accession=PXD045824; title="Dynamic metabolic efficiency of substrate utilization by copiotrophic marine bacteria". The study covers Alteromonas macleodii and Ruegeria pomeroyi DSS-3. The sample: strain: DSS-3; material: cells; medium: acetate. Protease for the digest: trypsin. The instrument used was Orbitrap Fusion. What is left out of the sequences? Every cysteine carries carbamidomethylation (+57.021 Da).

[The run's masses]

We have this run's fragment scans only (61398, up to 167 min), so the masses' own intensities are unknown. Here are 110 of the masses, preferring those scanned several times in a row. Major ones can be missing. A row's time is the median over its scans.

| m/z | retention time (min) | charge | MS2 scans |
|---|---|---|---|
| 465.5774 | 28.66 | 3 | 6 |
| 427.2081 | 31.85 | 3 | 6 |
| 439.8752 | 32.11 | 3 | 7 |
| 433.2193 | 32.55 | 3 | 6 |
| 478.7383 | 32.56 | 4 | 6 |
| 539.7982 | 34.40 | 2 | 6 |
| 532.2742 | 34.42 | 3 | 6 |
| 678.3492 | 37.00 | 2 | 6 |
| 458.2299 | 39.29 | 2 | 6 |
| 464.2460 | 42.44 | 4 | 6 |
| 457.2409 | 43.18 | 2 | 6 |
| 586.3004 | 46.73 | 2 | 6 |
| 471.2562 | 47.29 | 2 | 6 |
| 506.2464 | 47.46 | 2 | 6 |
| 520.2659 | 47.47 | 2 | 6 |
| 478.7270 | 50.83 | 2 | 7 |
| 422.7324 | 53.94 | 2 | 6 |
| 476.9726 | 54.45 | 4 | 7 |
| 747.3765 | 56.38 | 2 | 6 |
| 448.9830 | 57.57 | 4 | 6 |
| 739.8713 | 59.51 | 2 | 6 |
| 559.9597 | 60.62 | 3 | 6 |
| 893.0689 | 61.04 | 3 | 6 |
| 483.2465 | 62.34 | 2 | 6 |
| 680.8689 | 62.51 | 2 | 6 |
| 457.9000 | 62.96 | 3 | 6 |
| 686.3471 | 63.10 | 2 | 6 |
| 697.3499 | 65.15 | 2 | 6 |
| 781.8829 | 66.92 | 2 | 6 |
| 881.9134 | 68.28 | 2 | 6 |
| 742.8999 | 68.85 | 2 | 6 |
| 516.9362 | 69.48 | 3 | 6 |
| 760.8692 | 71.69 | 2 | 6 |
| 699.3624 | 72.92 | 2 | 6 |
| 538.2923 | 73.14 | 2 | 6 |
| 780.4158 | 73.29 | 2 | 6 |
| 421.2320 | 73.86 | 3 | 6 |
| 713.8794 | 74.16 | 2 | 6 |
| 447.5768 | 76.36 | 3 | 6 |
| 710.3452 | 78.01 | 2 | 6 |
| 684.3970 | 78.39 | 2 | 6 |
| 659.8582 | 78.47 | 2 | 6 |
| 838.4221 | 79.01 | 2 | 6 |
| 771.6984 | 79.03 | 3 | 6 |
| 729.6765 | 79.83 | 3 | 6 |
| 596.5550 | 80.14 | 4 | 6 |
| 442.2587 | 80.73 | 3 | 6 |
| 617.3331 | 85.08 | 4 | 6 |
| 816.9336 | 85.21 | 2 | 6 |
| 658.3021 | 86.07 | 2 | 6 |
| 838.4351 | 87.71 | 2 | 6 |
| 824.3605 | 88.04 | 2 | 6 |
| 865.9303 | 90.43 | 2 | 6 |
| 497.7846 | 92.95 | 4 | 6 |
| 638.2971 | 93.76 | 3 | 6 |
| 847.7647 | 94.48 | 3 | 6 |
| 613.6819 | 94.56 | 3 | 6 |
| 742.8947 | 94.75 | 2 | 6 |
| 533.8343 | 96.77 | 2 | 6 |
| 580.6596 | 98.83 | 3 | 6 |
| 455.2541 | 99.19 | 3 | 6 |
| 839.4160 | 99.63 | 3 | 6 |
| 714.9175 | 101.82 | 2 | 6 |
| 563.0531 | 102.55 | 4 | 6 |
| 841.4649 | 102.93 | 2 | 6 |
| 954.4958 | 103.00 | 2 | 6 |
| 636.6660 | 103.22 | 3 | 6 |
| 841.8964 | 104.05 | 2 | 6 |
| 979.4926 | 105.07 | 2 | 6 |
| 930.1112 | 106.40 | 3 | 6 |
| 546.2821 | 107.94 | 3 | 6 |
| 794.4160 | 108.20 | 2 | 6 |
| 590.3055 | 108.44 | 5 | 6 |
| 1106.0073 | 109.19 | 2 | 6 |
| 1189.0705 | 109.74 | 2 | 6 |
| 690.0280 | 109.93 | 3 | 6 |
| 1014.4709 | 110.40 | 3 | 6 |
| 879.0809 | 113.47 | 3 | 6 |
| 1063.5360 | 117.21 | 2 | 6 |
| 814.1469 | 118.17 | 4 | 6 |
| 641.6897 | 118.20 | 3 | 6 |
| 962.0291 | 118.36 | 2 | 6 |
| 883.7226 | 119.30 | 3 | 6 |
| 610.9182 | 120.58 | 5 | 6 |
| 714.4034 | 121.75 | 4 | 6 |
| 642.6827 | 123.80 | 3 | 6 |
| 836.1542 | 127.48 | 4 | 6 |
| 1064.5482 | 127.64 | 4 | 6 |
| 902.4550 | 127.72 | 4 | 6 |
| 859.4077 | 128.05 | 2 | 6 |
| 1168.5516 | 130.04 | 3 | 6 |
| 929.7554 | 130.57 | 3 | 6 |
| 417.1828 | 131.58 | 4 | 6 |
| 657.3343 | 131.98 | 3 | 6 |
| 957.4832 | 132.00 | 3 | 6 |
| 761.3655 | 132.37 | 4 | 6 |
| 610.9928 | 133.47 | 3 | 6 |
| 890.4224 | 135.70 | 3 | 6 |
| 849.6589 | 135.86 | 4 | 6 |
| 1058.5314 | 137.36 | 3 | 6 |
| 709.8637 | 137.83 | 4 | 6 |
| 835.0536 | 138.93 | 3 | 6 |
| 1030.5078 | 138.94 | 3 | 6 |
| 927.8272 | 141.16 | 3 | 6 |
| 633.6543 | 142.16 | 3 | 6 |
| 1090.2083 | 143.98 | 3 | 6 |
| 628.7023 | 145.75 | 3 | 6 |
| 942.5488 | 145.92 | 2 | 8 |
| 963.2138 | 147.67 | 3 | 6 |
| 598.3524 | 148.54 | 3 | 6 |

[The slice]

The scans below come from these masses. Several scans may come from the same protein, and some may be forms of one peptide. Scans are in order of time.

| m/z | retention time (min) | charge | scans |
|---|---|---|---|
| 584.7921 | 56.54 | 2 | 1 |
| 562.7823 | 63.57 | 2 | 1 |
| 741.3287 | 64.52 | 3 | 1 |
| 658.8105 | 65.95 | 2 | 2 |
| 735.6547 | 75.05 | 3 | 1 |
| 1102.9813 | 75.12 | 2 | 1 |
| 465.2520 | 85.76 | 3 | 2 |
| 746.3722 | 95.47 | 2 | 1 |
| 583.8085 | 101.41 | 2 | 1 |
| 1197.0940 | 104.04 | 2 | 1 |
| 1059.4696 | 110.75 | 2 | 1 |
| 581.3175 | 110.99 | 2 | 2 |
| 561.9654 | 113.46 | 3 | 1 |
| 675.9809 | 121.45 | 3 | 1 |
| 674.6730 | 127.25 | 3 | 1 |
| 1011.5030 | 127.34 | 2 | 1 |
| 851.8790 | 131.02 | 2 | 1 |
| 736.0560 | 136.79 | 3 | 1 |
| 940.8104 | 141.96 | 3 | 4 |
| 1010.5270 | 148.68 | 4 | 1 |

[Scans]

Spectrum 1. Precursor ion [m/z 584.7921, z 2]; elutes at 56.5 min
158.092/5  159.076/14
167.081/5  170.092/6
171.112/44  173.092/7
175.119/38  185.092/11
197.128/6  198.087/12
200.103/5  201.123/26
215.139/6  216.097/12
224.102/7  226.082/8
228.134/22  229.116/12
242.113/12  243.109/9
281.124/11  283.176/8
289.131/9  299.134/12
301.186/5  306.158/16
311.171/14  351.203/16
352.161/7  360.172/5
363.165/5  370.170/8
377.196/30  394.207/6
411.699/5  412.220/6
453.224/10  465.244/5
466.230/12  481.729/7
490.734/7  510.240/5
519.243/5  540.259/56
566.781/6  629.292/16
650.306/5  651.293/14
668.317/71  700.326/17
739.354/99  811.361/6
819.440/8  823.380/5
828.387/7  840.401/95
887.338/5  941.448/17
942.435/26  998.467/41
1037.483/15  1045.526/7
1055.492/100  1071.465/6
Top hit: LGGTTAQYAMR
Confidence: very strong, 99%
Competing matches: none in contention
Interpreted peaks:
158.09,y1-NH3
159.08,int(GT)
171.11,b2
173.09,int(TA)
175.12,y1
198.09,int(GGT-H2O)
200.10,int(AQ)
216.10,int(GGT)
228.13,b3
289.13,y2-NH3
306.16,y2
311.17,b4-H2O
360.17,y3-NH3
363.17,int(AQY)
377.20,y3
411.70,y7-H2O 2+
412.22,b5-H2O
490.73,y9-H2O 2+
519.24,y10-H2O 2+
540.26,y4
651.29,y5-NH3
668.32,y5
739.35,y6
823.38,y7-NH3
840.40,y7
941.45,y8
998.47,y9
1037.48,y10-H2O
1055.49,y10
Probable co-eluting peptide: VENQAYDGFK, charge 2, m/z 585.77; its peaks: b2 229.12, y3 351.20, y4 466.23, y5 629.29, y6 700.33, y7 828.39, y8 942.44, y9 1071.47

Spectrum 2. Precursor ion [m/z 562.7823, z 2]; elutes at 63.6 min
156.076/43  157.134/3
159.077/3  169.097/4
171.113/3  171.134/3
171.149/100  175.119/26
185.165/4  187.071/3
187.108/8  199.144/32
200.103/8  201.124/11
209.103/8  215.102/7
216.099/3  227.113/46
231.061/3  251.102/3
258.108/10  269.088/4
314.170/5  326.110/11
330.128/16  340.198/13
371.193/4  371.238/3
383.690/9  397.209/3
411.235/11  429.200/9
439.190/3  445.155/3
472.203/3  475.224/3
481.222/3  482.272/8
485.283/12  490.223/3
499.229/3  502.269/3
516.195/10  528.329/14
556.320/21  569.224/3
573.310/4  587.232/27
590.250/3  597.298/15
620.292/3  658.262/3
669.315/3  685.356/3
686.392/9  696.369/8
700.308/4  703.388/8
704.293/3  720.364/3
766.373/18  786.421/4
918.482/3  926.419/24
Top hit: VVDDVDAAIAH
Confidence: very strong, 99%
Competing matches: none in contention
Interpreted peaks:
156.08,y1
159.08,int(DA-CO)
171.15,a2
187.07,int(DA)
187.11,int(VD-CO)
199.14,b2
209.10,y2-H2O
215.10,int(VD)
227.11,y2
231.06,int(DD)
258.11,int(DAA)
314.17,b3
330.13,int(VDD)
340.20,y3
371.19,int(DAAI)
411.24,y4
429.20,b4
445.16,int(DDVD)
482.27,y5
597.30,y6
696.37,y7
926.42,y9

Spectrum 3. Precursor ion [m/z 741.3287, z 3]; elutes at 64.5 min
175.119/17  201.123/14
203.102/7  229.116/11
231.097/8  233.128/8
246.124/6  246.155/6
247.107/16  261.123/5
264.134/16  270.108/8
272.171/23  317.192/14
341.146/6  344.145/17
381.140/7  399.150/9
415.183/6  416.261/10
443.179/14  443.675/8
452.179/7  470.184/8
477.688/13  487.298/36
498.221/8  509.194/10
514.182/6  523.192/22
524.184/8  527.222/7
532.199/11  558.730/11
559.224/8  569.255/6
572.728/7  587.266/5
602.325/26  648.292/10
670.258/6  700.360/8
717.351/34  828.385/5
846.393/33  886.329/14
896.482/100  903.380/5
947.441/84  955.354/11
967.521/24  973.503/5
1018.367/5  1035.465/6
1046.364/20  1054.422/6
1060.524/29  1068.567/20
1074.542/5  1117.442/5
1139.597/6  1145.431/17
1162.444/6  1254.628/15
Top hit: QYGSNHTDCVITEDDAVAAR
Confidence: very strong, 99%
Competing matches: none in contention
Interpreted peaks:
175.12,y1
203.10,int(TE-CO)
231.10,int(TE)
246.16,y2
264.13,a2
317.19,y3
344.15,b6 2+
415.18,y8-NH3 2+
416.26,y4
443.18,b8-H2O 2+
452.18,b8 2+
487.30,y5
523.19,b9-H2O 2+
532.20,b9 2+
572.73,b10-H2O 2+
602.33,y6
670.26,b6-NH3
717.35,y7
828.39,y8-H2O
846.39,y8
886.33,b8-NH3
947.44,y9
1046.36,b9-NH3
1060.52,y10
1145.43,b10-NH3
Probable co-eluting peptide: VEDATAPVAEVEPR, charge 2, m/z 741.87; its peaks: b2 229.12, y2 272.17, b6 587.27, y6 700.36, y8 896.48, y9 967.52, y10 1068.57, y11 1139.60, y12 1254.63

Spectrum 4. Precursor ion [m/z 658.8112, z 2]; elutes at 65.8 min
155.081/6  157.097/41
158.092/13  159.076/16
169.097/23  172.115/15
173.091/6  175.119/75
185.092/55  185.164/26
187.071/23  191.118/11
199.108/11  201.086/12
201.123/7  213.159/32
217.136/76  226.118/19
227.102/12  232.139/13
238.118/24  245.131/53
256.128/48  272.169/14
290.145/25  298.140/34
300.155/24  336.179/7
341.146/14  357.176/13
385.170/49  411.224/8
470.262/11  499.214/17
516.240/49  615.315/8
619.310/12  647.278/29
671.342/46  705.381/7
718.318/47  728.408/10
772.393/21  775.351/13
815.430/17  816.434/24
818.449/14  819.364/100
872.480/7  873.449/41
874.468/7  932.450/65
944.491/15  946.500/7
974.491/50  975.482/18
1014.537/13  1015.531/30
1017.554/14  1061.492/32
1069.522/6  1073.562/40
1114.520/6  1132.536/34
Top hit: SPAELTAMPEDR
Confidence: very strong, 99%
Competing matches: none in contention
Interpreted peaks:
155.08,int(TA-H2O)
157.10,a2
158.09,y1-NH3
169.10,int(PA)
173.09,int(TA)
175.12,y1
185.09,b2
199.11,int(PE-CO)
201.09,int(AE)
227.10,int(PE)
238.12,b3-H2O
256.13,b3
290.15,y2
298.14,int(PAE)
357.18,a4
385.17,b4
411.22,int(PAEL)
499.21,y4-NH3
516.24,y4
647.28,y5
718.32,y6
819.36,y7
932.45,y8
1061.49,y9
1114.52,y10-H2O
1132.54,y10
Probable co-eluting peptide: MIVTTTPNVEGR, charge 2, m/z 659.34; its peaks: y2 232.14, b2 245.13, y6 671.34, y7 772.39, y9 974.49, y10 1073.56

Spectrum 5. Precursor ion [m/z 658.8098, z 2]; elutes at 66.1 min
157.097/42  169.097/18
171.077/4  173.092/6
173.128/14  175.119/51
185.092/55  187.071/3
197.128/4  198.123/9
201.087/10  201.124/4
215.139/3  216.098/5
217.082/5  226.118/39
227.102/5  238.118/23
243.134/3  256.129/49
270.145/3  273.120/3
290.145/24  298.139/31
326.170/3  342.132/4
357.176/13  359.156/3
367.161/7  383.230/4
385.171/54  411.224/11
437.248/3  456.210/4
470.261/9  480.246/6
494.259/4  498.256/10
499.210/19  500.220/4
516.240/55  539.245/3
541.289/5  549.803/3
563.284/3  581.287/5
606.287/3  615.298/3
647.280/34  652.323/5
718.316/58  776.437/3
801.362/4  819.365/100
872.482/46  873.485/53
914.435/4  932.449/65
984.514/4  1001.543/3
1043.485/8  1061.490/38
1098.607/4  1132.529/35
The same precursor as scan 4 and at about the same time. Shared peaks include scan 4's y2, y4, y5, y6, y7, y8, y9 and y10.
Top hit: SPAELTAMPEDR
Confidence: very strong, 99%
Competing matches: none in contention
Interpreted peaks:
157.10,a2
169.10,int(PA)
173.09,int(TA)
175.12,y1
185.09,b2
197.13,int(LT-H2O)
201.09,int(AE)
215.14,int(LT)
227.10,int(PE)
238.12,b3-H2O
243.13,int(EL)
256.13,b3
273.12,y2-NH3
290.15,y2
298.14,int(PAE)
342.13,int(PED)
357.18,a4
367.16,b4-H2O
385.17,b4
411.22,int(PAEL)
470.26,a5
480.25,b5-H2O
498.26,b5
499.21,y4-NH3
516.24,y4
581.29,b6-H2O
606.29,y11-H2O 2+
615.30,y11 2+
647.28,y5
652.32,b7-H2O
718.32,y6
801.36,y7-H2O
819.37,y7
914.44,y8-H2O
932.45,y8
1043.49,y9-H2O
1061.49,y9
1132.53,y10

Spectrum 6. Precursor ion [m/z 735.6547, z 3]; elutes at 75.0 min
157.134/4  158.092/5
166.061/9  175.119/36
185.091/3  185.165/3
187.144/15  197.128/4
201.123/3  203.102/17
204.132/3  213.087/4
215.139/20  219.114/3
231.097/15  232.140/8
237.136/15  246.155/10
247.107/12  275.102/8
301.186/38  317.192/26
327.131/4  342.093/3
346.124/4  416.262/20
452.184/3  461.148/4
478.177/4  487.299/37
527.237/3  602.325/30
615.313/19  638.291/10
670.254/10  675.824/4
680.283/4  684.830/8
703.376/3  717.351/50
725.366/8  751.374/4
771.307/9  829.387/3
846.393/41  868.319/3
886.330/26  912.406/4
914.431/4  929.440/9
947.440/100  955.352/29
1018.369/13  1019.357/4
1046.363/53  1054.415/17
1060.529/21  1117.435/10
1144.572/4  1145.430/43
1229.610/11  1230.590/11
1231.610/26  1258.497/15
Compared with scan 3, this peptide measures about 17.02 Da lighter. The peaks in common include scan 3's y3, y4, y5, y6, y7, y8, y9 and y10.
Top hit: [Gln->pyro-Glu]-QYGSNHTDCVITEDDAVAAR
Confidence: very strong, 99%
Competing matches: none in contention
Interpreted peaks:
158.09,y1-NH3
175.12,y1
187.14,int(IT-CO)
197.13,int(IT-H2O)
203.10,int(TE-CO)
213.09,int(TE-H2O)
215.14,int(IT)
231.10,int(TE)
246.16,y2
247.11,a2
275.10,b2
317.19,y3
346.12,int(TED)
416.26,y4
461.15,int(TEDD)
487.30,y5
602.33,y6
670.25,b6
680.28,b12 2+
717.35,y7
771.31,b7
846.39,y8
868.32,b8-H2O
886.33,b8
947.44,y9
1018.37,a9
1046.36,b9
1060.53,y10
1117.44,a10
1145.43,b10

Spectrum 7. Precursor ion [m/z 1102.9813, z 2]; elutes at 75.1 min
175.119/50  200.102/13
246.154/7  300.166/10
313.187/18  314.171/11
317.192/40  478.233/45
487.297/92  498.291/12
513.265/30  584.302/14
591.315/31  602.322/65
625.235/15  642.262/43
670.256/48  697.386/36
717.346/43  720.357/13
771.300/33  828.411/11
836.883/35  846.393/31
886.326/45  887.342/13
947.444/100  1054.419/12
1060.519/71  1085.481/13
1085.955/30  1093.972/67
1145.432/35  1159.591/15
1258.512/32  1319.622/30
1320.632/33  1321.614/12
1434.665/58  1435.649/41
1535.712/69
Same neutral mass as scan 6, at another charge and at about the same time. Shared peaks include scan 6's y2, y3, y5, y6, y7, y8, y9 and y10.
Top hit: [Gln->pyro-Glu]-QYGSNHTDCVITEDDAVAAR
Confidence: very strong, 99%
Competing matches: none in contention
Interpreted peaks:
175.12,y1
246.15,y2
300.17,y3-NH3
313.19,int(AVAA)
317.19,y3
487.30,y5
602.32,y6
642.26,a6
670.26,b6
717.35,y7
771.30,b7
836.88,y15 2+
846.39,y8
886.33,b8
947.44,y9
1060.52,y10
1093.97,parent-H2O 2+
1145.43,b10
1159.59,y11
1258.51,b11
1319.62,y12
1320.63,y12 M+1
1434.67,y13
1535.71,y14

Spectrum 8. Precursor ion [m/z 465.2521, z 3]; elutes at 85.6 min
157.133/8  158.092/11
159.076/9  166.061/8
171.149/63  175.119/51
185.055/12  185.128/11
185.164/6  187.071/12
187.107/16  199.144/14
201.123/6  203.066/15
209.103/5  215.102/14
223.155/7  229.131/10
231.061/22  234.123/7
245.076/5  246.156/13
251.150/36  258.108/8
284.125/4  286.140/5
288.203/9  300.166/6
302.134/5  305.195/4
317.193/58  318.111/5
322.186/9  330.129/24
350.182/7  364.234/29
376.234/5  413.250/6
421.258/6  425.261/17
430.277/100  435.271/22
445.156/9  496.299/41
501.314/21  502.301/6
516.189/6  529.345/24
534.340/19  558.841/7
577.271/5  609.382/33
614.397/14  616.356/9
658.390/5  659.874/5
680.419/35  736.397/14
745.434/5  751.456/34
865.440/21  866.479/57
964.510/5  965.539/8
Compared with scan 2, this peptide measures about 269.18 Da heavier. Shared peaks include scan 2's b2. Shifted by that mass: scan 2's y1 to 425.26 (y3 here), y2 to 496.30 (y4 here), y3 to 609.38 (y5 here), y4 to 680.42 (y6 here), y5 to 751.46 (y7 here).
Top hit: VVDDVDAAIAHIR
Confidence: very strong, 99%
Competing matches: none in contention
Interpreted peaks:
158.09,y1-NH3
171.15,a2
175.12,y1
199.14,b2
258.11,int(DAA)
286.14,int(VDA)
288.20,y2
305.20,y5 2+
322.19,int(IAH)
330.13,int(VDD)
376.23,y7 2+
425.26,y3
445.16,int(DDVD)
496.30,y4
609.38,y5
680.42,y6
751.46,y7
866.48,y8
Probable co-eluting peptide: IHLAVSDEVLAAR, charge 3, m/z 465.26; its peaks: y2 246.16, b2 251.15, y3 317.19, b3 364.23, y4 430.28, b4 435.27, y5 529.35, b5 534.34, y6 658.39, b7 736.40, b8 865.44, b9 964.51

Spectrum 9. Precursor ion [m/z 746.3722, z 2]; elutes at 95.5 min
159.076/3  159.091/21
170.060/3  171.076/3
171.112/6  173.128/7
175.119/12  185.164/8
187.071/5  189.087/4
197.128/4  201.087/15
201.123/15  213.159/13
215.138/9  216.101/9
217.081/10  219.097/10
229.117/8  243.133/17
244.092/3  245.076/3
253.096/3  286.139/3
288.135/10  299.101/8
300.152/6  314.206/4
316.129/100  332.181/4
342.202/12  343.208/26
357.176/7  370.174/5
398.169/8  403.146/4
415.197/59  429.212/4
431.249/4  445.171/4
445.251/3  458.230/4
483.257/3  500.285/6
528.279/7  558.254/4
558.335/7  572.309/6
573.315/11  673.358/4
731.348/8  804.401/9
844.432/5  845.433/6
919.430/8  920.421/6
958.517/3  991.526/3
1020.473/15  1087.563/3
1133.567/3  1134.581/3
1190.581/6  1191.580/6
Top hit: ADLGLTDMDLAQAR with an M+2 precursor
Confidence: strong, 90%
Competing matches: none in contention
Interpreted peaks:
159.08,a2
175.12,y1
187.07,b2
300.15,b3
357.18,b4
445.25,y4
558.34,y5
673.36,y6
804.40,y7
919.43,y8
1020.47,y9
1133.57,y10
1190.58,y11
1191.58,y11 M+1

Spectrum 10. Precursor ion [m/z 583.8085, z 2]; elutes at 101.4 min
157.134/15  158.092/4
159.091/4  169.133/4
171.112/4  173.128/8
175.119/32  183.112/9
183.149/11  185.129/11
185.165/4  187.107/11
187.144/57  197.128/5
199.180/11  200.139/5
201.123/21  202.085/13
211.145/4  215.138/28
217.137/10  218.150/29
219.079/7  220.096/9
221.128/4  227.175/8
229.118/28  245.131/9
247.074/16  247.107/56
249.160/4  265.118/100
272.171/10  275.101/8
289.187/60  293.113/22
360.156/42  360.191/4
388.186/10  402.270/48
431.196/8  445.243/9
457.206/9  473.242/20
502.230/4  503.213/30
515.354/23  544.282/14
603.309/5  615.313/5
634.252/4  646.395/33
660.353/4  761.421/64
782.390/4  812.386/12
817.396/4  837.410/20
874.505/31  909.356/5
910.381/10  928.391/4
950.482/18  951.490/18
Top hit: EYLDMIIAAK
Confidence: very strong, 99%
Competing matches: none in contention
Interpreted peaks:
157.13,int(IA-CO)
185.13,int(IA)
199.18,int(II-CO)
200.14,y2-H2O
201.12,y2-NH3
217.14,int(MI-CO)
218.15,y2
219.08,int(DM-CO)
227.18,int(II)
229.12,int(LD)
245.13,int(MI)
247.07,int(DM)
265.12,a2
275.10,b2-H2O
289.19,y3
293.11,b2
360.16,int(LDM)
388.19,b3-H2O
402.27,y4
473.24,int(LDMI)
503.21,b4-H2O
515.35,y5
634.25,b5-H2O
646.40,y6
761.42,y7
874.51,y8

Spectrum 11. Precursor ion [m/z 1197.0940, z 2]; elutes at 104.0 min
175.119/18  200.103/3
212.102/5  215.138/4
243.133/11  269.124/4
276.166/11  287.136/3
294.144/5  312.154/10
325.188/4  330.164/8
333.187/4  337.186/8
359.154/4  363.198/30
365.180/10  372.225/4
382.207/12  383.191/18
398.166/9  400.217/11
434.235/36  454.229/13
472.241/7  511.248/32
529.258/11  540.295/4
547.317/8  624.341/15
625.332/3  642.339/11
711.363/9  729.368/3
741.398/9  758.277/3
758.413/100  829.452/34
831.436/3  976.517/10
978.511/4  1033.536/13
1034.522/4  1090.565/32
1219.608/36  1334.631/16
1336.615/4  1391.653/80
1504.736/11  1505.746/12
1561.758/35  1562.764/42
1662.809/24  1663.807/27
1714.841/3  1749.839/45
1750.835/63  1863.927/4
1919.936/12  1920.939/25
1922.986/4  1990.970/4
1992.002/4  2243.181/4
Top hit: no confident match
Some peaks fit a peptide that may have been co-isolated: ELSAAGLSTGIGDEGGFAPNIASTR, charge 2, m/z 1196.09; its peaks: y1 175.12, b2 243.13, y2 276.17, b3 330.16, y3 363.20, y4 434.24, b5 472.24, b6 529.26, y5 547.32, y7 758.41, y8 829.45, y9 976.52, y10 1033.54, y11 1090.57, y12 1219.61, y13 1334.63, y14 1391.65, y15 1504.74, y16 1561.76, y17 1662.81, y18 1749.84, y20 1919.94, y21 1990.97

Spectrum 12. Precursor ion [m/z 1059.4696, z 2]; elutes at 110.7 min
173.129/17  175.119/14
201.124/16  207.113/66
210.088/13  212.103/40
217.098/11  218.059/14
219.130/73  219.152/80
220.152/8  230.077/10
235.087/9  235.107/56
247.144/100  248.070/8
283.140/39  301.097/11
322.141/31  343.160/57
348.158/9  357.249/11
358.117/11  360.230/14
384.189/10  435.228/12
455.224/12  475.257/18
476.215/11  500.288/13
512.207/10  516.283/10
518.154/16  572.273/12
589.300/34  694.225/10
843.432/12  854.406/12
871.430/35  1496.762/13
Top hit: FVIDNPNATASCGCGTSFSI
Confidence: strong, 90%
Competing matches: none in contention
Interpreted peaks:
201.12,y2-H2O
207.11,int(SF-CO)
212.10,int(NP)
217.10,int(SF-H2O)
218.06,int(CG)
219.13,y2
219.15,a2
230.08,int(DN)
235.11,int(SF)
247.14,b2
248.07,int(SC)
283.14,int(PNA)
322.14,int(SFS)
343.16,int(IDN)
360.23,b3
384.19,int(PNAT)
435.23,y4-H2O
455.22,int(PNATA)
475.26,b4
572.27,b5-NH3
589.30,b5
843.43,a8
854.41,b8-NH3
871.43,b8

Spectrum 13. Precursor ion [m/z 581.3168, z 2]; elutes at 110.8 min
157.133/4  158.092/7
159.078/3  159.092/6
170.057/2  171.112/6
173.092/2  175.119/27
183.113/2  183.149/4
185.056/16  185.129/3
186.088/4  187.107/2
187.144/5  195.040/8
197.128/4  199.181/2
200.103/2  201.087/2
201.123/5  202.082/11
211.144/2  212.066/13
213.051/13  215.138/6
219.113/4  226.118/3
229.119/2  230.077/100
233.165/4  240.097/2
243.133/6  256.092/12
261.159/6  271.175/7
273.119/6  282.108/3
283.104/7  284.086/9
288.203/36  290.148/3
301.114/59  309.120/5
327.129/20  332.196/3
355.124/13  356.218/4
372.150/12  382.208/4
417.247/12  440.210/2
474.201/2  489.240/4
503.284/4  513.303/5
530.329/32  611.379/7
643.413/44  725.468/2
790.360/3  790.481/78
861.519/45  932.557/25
Top hit: DNAAFLLELR
Confidence: very strong, 99%
Competing matches: none in contention
Interpreted peaks:
158.09,y1-NH3
175.12,y1
186.09,int(NA)
202.08,a2
212.07,b2-H2O
213.05,b2-NH3
215.14,int(LE-CO)
219.11,int(AF)
230.08,b2
233.17,int(FL-CO)
243.13,int(LE)
261.16,int(FL)
271.18,y2-NH3
273.12,a3
283.10,b3-H2O
284.09,b3-NH3
288.20,y2
290.15,int(AAF)
301.11,b3
332.20,int(AFL)
355.12,b4-NH3
356.22,int(LLE)
372.15,b4
417.25,y3
503.28,int(FLLE)
513.30,y4-NH3
530.33,y4
643.41,y5
790.48,y6
861.52,y7
932.56,y8

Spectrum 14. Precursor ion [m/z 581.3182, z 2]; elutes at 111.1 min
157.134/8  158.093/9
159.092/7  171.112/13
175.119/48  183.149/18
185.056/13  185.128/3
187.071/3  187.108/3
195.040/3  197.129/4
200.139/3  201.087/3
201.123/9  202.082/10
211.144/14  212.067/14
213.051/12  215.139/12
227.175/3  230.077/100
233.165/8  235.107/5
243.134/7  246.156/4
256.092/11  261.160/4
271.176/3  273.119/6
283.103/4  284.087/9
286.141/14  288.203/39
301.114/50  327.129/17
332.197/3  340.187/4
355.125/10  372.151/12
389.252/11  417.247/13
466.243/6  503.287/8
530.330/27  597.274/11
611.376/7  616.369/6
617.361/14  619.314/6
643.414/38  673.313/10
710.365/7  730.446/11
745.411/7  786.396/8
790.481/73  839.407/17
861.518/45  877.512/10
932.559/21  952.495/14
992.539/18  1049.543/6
Same precursor as scan 13 and at about the same time. Recurring here: that scan's y1, y2, y3, y4, y5, y6, y7 and y8.
Top hit: DNAAFLLELR
Confidence: very strong, 99%
Competing matches: none in contention
Interpreted peaks:
158.09,y1-NH3
175.12,y1
202.08,a2
212.07,b2-H2O
213.05,b2-NH3
215.14,int(LE-CO)
227.18,int(LL)
230.08,b2
233.17,int(FL-CO)
243.13,int(LE)
261.16,int(FL)
271.18,y2-NH3
273.12,a3
283.10,b3-H2O
284.09,b3-NH3
288.20,y2
301.11,b3
332.20,int(AFL)
355.13,b4-NH3
372.15,b4
417.25,y3
503.29,int(FLLE)
530.33,y4
643.41,y5
790.48,y6
861.52,y7
932.56,y8
Probable co-eluting peptide: LPLEIMGFSR, charge 2, m/z 581.82; its peaks: b2 211.14, y4 466.24, y6 710.37, y7 839.41, y8 952.50, y9 1049.54

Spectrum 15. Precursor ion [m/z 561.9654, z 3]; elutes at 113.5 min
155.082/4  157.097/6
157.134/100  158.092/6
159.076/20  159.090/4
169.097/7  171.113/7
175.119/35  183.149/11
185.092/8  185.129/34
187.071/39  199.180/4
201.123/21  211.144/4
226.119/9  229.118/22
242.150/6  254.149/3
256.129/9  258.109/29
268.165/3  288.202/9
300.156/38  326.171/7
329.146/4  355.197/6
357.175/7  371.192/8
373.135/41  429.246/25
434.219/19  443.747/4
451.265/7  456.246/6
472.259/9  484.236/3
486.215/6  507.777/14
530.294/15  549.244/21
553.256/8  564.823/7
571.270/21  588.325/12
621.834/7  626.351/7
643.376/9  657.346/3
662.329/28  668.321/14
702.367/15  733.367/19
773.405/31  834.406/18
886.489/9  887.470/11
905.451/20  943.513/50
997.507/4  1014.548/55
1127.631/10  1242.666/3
Top hit: ALDAADIAGIANHYIR
Confidence: very strong, 99%
Competing matches: none in contention
Interpreted peaks:
157.13,a2
158.09,y1-NH3
159.08,int(DA-CO)
171.11,int(GI)
175.12,y1
185.13,b2
187.07,int(DA)
201.12,int(LD-CO)
229.12,int(LD)
242.15,int(IAG)
258.11,int(DAA)
288.20,y2
300.16,b3
357.18,int(DIAG)
371.19,b4
373.14,int(DAAD)
443.75,y7 2+
451.27,y3
472.26,y8 2+
507.78,y9 2+
588.33,y4
621.83,y11 2+
657.35,y12 2+
702.37,y5
773.41,y6
886.49,y7
943.51,y8
1014.55,y9
1127.63,y10
1242.67,y11

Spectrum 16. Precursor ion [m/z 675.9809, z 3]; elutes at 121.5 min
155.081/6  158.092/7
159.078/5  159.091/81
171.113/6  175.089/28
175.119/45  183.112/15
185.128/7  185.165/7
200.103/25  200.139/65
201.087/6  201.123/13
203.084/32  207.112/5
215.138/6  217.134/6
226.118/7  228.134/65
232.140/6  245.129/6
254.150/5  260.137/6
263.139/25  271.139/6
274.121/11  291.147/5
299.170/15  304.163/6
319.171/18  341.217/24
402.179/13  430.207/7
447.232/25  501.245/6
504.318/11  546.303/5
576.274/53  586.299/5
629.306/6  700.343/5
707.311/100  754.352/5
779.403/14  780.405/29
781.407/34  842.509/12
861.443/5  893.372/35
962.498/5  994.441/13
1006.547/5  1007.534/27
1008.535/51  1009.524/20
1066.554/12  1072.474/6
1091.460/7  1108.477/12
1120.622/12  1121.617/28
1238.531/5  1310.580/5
Top hit: AMAQVQAAFNTWMEQSGR
Confidence: very strong, 99%
Competing matches: none in contention
Interpreted peaks:
158.09,y1-NH3
159.09,immonium W
175.09,a2
175.12,y1
200.10,int(AQ)
200.14,int(QV-CO)
203.08,b2
228.13,int(QV)
232.14,y2
271.14,int(QAA)
274.12,b3
299.17,int(AQV)
319.17,y3
402.18,b4
430.21,y4-NH3
447.23,y4
501.25,b5
576.27,y5
629.31,b6
700.34,b7
707.31,y6
754.35,b8-NH3
994.44,y8
1091.46,y9-NH3
1108.48,y9
1238.53,y10-NH3

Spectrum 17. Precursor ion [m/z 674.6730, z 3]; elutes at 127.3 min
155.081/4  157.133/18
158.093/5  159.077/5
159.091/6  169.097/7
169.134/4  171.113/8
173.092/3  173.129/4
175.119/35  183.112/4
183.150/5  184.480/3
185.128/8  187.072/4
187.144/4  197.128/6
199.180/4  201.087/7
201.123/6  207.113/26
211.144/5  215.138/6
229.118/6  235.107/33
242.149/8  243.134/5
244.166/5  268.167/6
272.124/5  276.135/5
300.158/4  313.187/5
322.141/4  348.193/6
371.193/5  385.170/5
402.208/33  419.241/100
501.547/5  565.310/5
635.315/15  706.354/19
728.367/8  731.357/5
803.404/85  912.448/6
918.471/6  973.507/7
Top hit: AYLAGIEAEMGLPATDPFR
Confidence: very strong, 99%
Competing matches: none in contention
Interpreted peaks:
155.08,int(AT-H2O)
157.13,int(LA-CO)
158.09,y1-NH3
169.10,int(PA)
171.11,int(GI)
173.09,int(AT)
175.12,y1
183.15,int(LP-CO)
185.13,int(LA)
201.09,int(EA)
207.11,a2
211.14,int(LP)
215.14,int(IE-CO)
235.11,b2
242.15,int(LAG)
243.13,int(IE)
268.17,int(GLP)
300.16,int(GIE)
348.19,b3
371.19,int(AGIE)
385.17,int(PATD)
402.21,y7 2+
419.24,y3
635.32,y5
706.35,y6
803.40,y7
973.51,y9

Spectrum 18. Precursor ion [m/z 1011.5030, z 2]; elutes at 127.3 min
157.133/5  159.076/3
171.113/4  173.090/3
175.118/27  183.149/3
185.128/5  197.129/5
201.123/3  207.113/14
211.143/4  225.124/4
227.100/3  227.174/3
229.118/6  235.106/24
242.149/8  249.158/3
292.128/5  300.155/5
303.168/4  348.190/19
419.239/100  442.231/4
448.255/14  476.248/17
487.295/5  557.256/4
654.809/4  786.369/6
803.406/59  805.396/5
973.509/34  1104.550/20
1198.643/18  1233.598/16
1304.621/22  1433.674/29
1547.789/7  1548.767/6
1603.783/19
The same neutral mass as scan 17, at another charge and at about the same time. Recurring here: scan 17's b2, b3, y1, y3, y7 and y9.
Top hit: AYLAGIEAEMGLPATDPFR
Confidence: very strong, 99%
Competing matches: none in contention
Interpreted peaks:
157.13,int(LA-CO)
171.11,int(GI)
173.09,int(AT)
175.12,y1
183.15,int(LP-CO)
185.13,int(LA)
207.11,a2
211.14,int(LP)
235.11,b2
242.15,int(LAG)
300.16,int(GIE)
348.19,b3
419.24,y3
448.26,a5
476.25,b5
786.37,y7-NH3
803.41,y7
973.51,y9
1104.55,y10
1233.60,y11
1304.62,y12
1433.67,y13
1603.78,b16

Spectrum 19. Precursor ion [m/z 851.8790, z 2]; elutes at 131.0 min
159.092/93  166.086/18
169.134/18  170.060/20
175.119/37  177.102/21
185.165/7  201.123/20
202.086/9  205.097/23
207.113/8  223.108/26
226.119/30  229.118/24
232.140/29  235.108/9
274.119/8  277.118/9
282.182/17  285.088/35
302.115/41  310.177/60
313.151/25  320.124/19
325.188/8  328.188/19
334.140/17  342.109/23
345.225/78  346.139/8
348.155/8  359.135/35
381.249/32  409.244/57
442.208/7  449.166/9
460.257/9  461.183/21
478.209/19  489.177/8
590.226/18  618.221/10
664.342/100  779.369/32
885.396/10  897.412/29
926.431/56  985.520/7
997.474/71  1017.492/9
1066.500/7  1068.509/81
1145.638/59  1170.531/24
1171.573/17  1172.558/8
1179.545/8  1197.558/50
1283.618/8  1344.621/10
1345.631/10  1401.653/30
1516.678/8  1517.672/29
Top hit: WDGFEAAFDGFDIGR
Confidence: very strong, 99%
Competing matches: none in contention
Interpreted peaks:
159.09,immonium W
175.12,y1
177.10,int(GF-CO)
201.12,int(DI-CO)
205.10,int(GF)
229.12,int(DI)
232.14,y2
274.12,a2
277.12,int(FE)
302.12,b2
320.12,int(DGF)
334.14,int(GFE)
345.23,y3
348.16,int(FEA)
359.14,b3
449.17,int(DGFE)
460.26,y4
664.34,y6
779.37,y7
926.43,y8
997.47,y9
1068.51,y10
1179.55,y11-H2O
1197.56,y11
1344.62,y12
1345.63,y12 M+1
1401.65,y13
1516.68,y14

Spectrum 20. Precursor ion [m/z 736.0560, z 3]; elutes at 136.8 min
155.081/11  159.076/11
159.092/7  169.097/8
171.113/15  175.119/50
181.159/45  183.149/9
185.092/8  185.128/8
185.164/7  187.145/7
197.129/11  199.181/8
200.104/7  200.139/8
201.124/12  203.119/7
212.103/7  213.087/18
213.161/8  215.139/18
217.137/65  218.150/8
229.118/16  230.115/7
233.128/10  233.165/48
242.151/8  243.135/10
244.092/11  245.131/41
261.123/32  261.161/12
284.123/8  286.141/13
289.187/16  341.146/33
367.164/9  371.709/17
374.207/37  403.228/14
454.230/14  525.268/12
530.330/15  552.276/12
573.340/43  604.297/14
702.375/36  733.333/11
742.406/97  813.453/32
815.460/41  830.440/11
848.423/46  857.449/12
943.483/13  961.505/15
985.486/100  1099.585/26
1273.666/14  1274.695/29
Top hit: MIETPYLLFLGDAPDQLAAK
Confidence: strong, 90%
Competing matches: none in contention
Interpreted peaks:
200.14,y2-H2O
201.12,y2-NH3
217.14,a2
218.15,y2
244.09,int(GDA)
245.13,b2
284.12,int(DAP)
286.14,int(LGD)
289.19,y3
341.15,int(PDQ)
371.71,y7 2+
374.21,int(PYL)
454.23,int(PDQL)
525.27,int(PDQLA)
530.33,y5
742.41,y7
813.45,y8
848.42,b7
961.51,b8
985.49,y10

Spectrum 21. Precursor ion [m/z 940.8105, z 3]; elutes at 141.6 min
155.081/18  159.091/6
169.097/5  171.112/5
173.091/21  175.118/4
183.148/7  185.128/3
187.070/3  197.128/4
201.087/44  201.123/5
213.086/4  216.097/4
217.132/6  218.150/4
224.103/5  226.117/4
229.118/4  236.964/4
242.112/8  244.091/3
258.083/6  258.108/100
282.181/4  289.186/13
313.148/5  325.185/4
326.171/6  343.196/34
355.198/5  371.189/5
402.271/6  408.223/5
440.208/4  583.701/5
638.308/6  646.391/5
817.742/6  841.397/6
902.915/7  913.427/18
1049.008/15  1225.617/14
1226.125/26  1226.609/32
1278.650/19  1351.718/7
Against scan 10, the neutral mass is about 1653.81 Da heavier. Shared peaks include that scan's y2, y3, y4 and y6.
Top hit: AEGLPGSLAATEADWGKEYLDMIIAAK
Confidence: strong, 90%
Competing matches: none in contention
Interpreted peaks:
155.08,int(PG)
159.09,immonium W
171.11,int(GL)
173.09,a2
185.13,int(LA)
187.07,int(EG)
201.09,b2
201.12,y2-NH3
218.15,y2
224.10,int(PGS-H2O)
229.12,int(LD)
242.11,int(PGS)
258.11,b3
289.19,y3
325.19,int(GLPG)
343.20,a4
355.20,int(LPGS)
371.19,b4
402.27,y4
646.39,y6
1225.62,y23 2+
1226.13,y23 2+ M+1
1351.72,y12

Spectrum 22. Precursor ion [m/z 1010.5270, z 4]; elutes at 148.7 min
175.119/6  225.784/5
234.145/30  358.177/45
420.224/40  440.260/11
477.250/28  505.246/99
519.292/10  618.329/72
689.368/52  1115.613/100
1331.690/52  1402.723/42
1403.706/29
Top hit: ATVM[Oxidation]VLAITFIACLATYARFYLMTWLGERVSADIR
Confidence: very weak, 20%
Competing matches: ATVMVLAITFIACLATYARFYLM[Oxidation]TWLGERVSADIR [very weak, 10%]
Interpreted peaks for the leading candidate:
175.12,y1
1115.61,y10
1402.72,y12

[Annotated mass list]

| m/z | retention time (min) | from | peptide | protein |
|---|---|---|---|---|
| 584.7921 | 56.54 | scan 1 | LGGTTAQYAMR | DNA-3-methyladenine glycosylase I (Q5LUC5) |
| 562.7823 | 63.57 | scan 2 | VVDDVDAAIAH | proA |
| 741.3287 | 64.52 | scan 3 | QYGSNHTDCVITEDDAVAAR | proA |
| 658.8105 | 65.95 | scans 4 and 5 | SPAELTAMPEDR | DNA-3-methyladenine glycosylase I (Q5LUC5) |
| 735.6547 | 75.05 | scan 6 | [Gln->pyro-Glu]-QYGSNHTDCVITEDDAVAAR | proA |
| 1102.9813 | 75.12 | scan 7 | [Gln->pyro-Glu]-QYGSNHTDCVITEDDAVAAR | proA |
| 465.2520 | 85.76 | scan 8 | VVDDVDAAIAHIR | proA |
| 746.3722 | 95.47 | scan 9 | ADLGLTDMDLAQAR with an M+2 precursor | EBNA-1 nuclear protein (Q5LMF6) |
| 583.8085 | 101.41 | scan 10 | EYLDMIIAAK | proA |
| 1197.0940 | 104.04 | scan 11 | unknown | - |
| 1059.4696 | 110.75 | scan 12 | FVIDNPNATASCGCGTSFSI | Iron-sulfur cluster assembly family protein (Q5LQI4) |
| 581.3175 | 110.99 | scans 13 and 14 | DNAAFLLELR | DNA-3-methyladenine glycosylase I (Q5LUC5) |
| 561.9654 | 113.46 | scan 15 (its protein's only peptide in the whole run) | ALDAADIAGIANHYIR | Phosphinothricin N-acetyltransferase, putative (Q5LUE7) (rests on one peptide) |
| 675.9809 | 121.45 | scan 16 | AMAQVQAAFNTWMEQSGR | DNA-3-methyladenine glycosylase I (Q5LUC5) |
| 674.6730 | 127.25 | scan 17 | AYLAGIEAEMGLPATDPFR | EBNA-1 nuclear protein (Q5LMF6) |
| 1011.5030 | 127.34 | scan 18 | AYLAGIEAEMGLPATDPFR | EBNA-1 nuclear protein (Q5LMF6) |
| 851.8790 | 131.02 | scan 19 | WDGFEAAFDGFDIGR | DNA-3-methyladenine glycosylase I (Q5LUC5) |
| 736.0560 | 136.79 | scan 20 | MIETPYLLFLGDAPDQLAAK | EBNA-1 nuclear protein (Q5LMF6) |
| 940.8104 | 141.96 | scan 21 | AEGLPGSLAATEADWGKEYLDMIIAAK | proA |
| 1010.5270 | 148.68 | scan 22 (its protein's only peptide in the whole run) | ATVM[Oxidation]VLAITFIACLATYARFYLMTWLGERVSADIR (only a guess) | ABC transporter ATP-binding protein/permease (A0A6T9XWX2), if the peptide is right (rests on one peptide) |

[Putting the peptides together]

- Scans 1, 4, 5, 13, 14, 16 and 19: 5 peptides of DNA-3-methyladenine glycosylase I (SPO1129, Q5LUC5). These scans cover residues 30-41, 64-78, 108-117, 148-158 and 190-207 of its 220 residues.
- Scans 2, 3, 6, 7, 8, 10 and 21: 5 peptides of Gamma-glutamyl phosphate reductase (proA, Q5LRY6). These scans cover residues 295-354 of its 417 residues.
- Scans 9, 17, 18 and 20: 3 peptides of EBNA-1 nuclear protein (SPO3607, Q5LMF6). These scans cover residues 1-20, 44-57 and 302-320 of its 333 residues.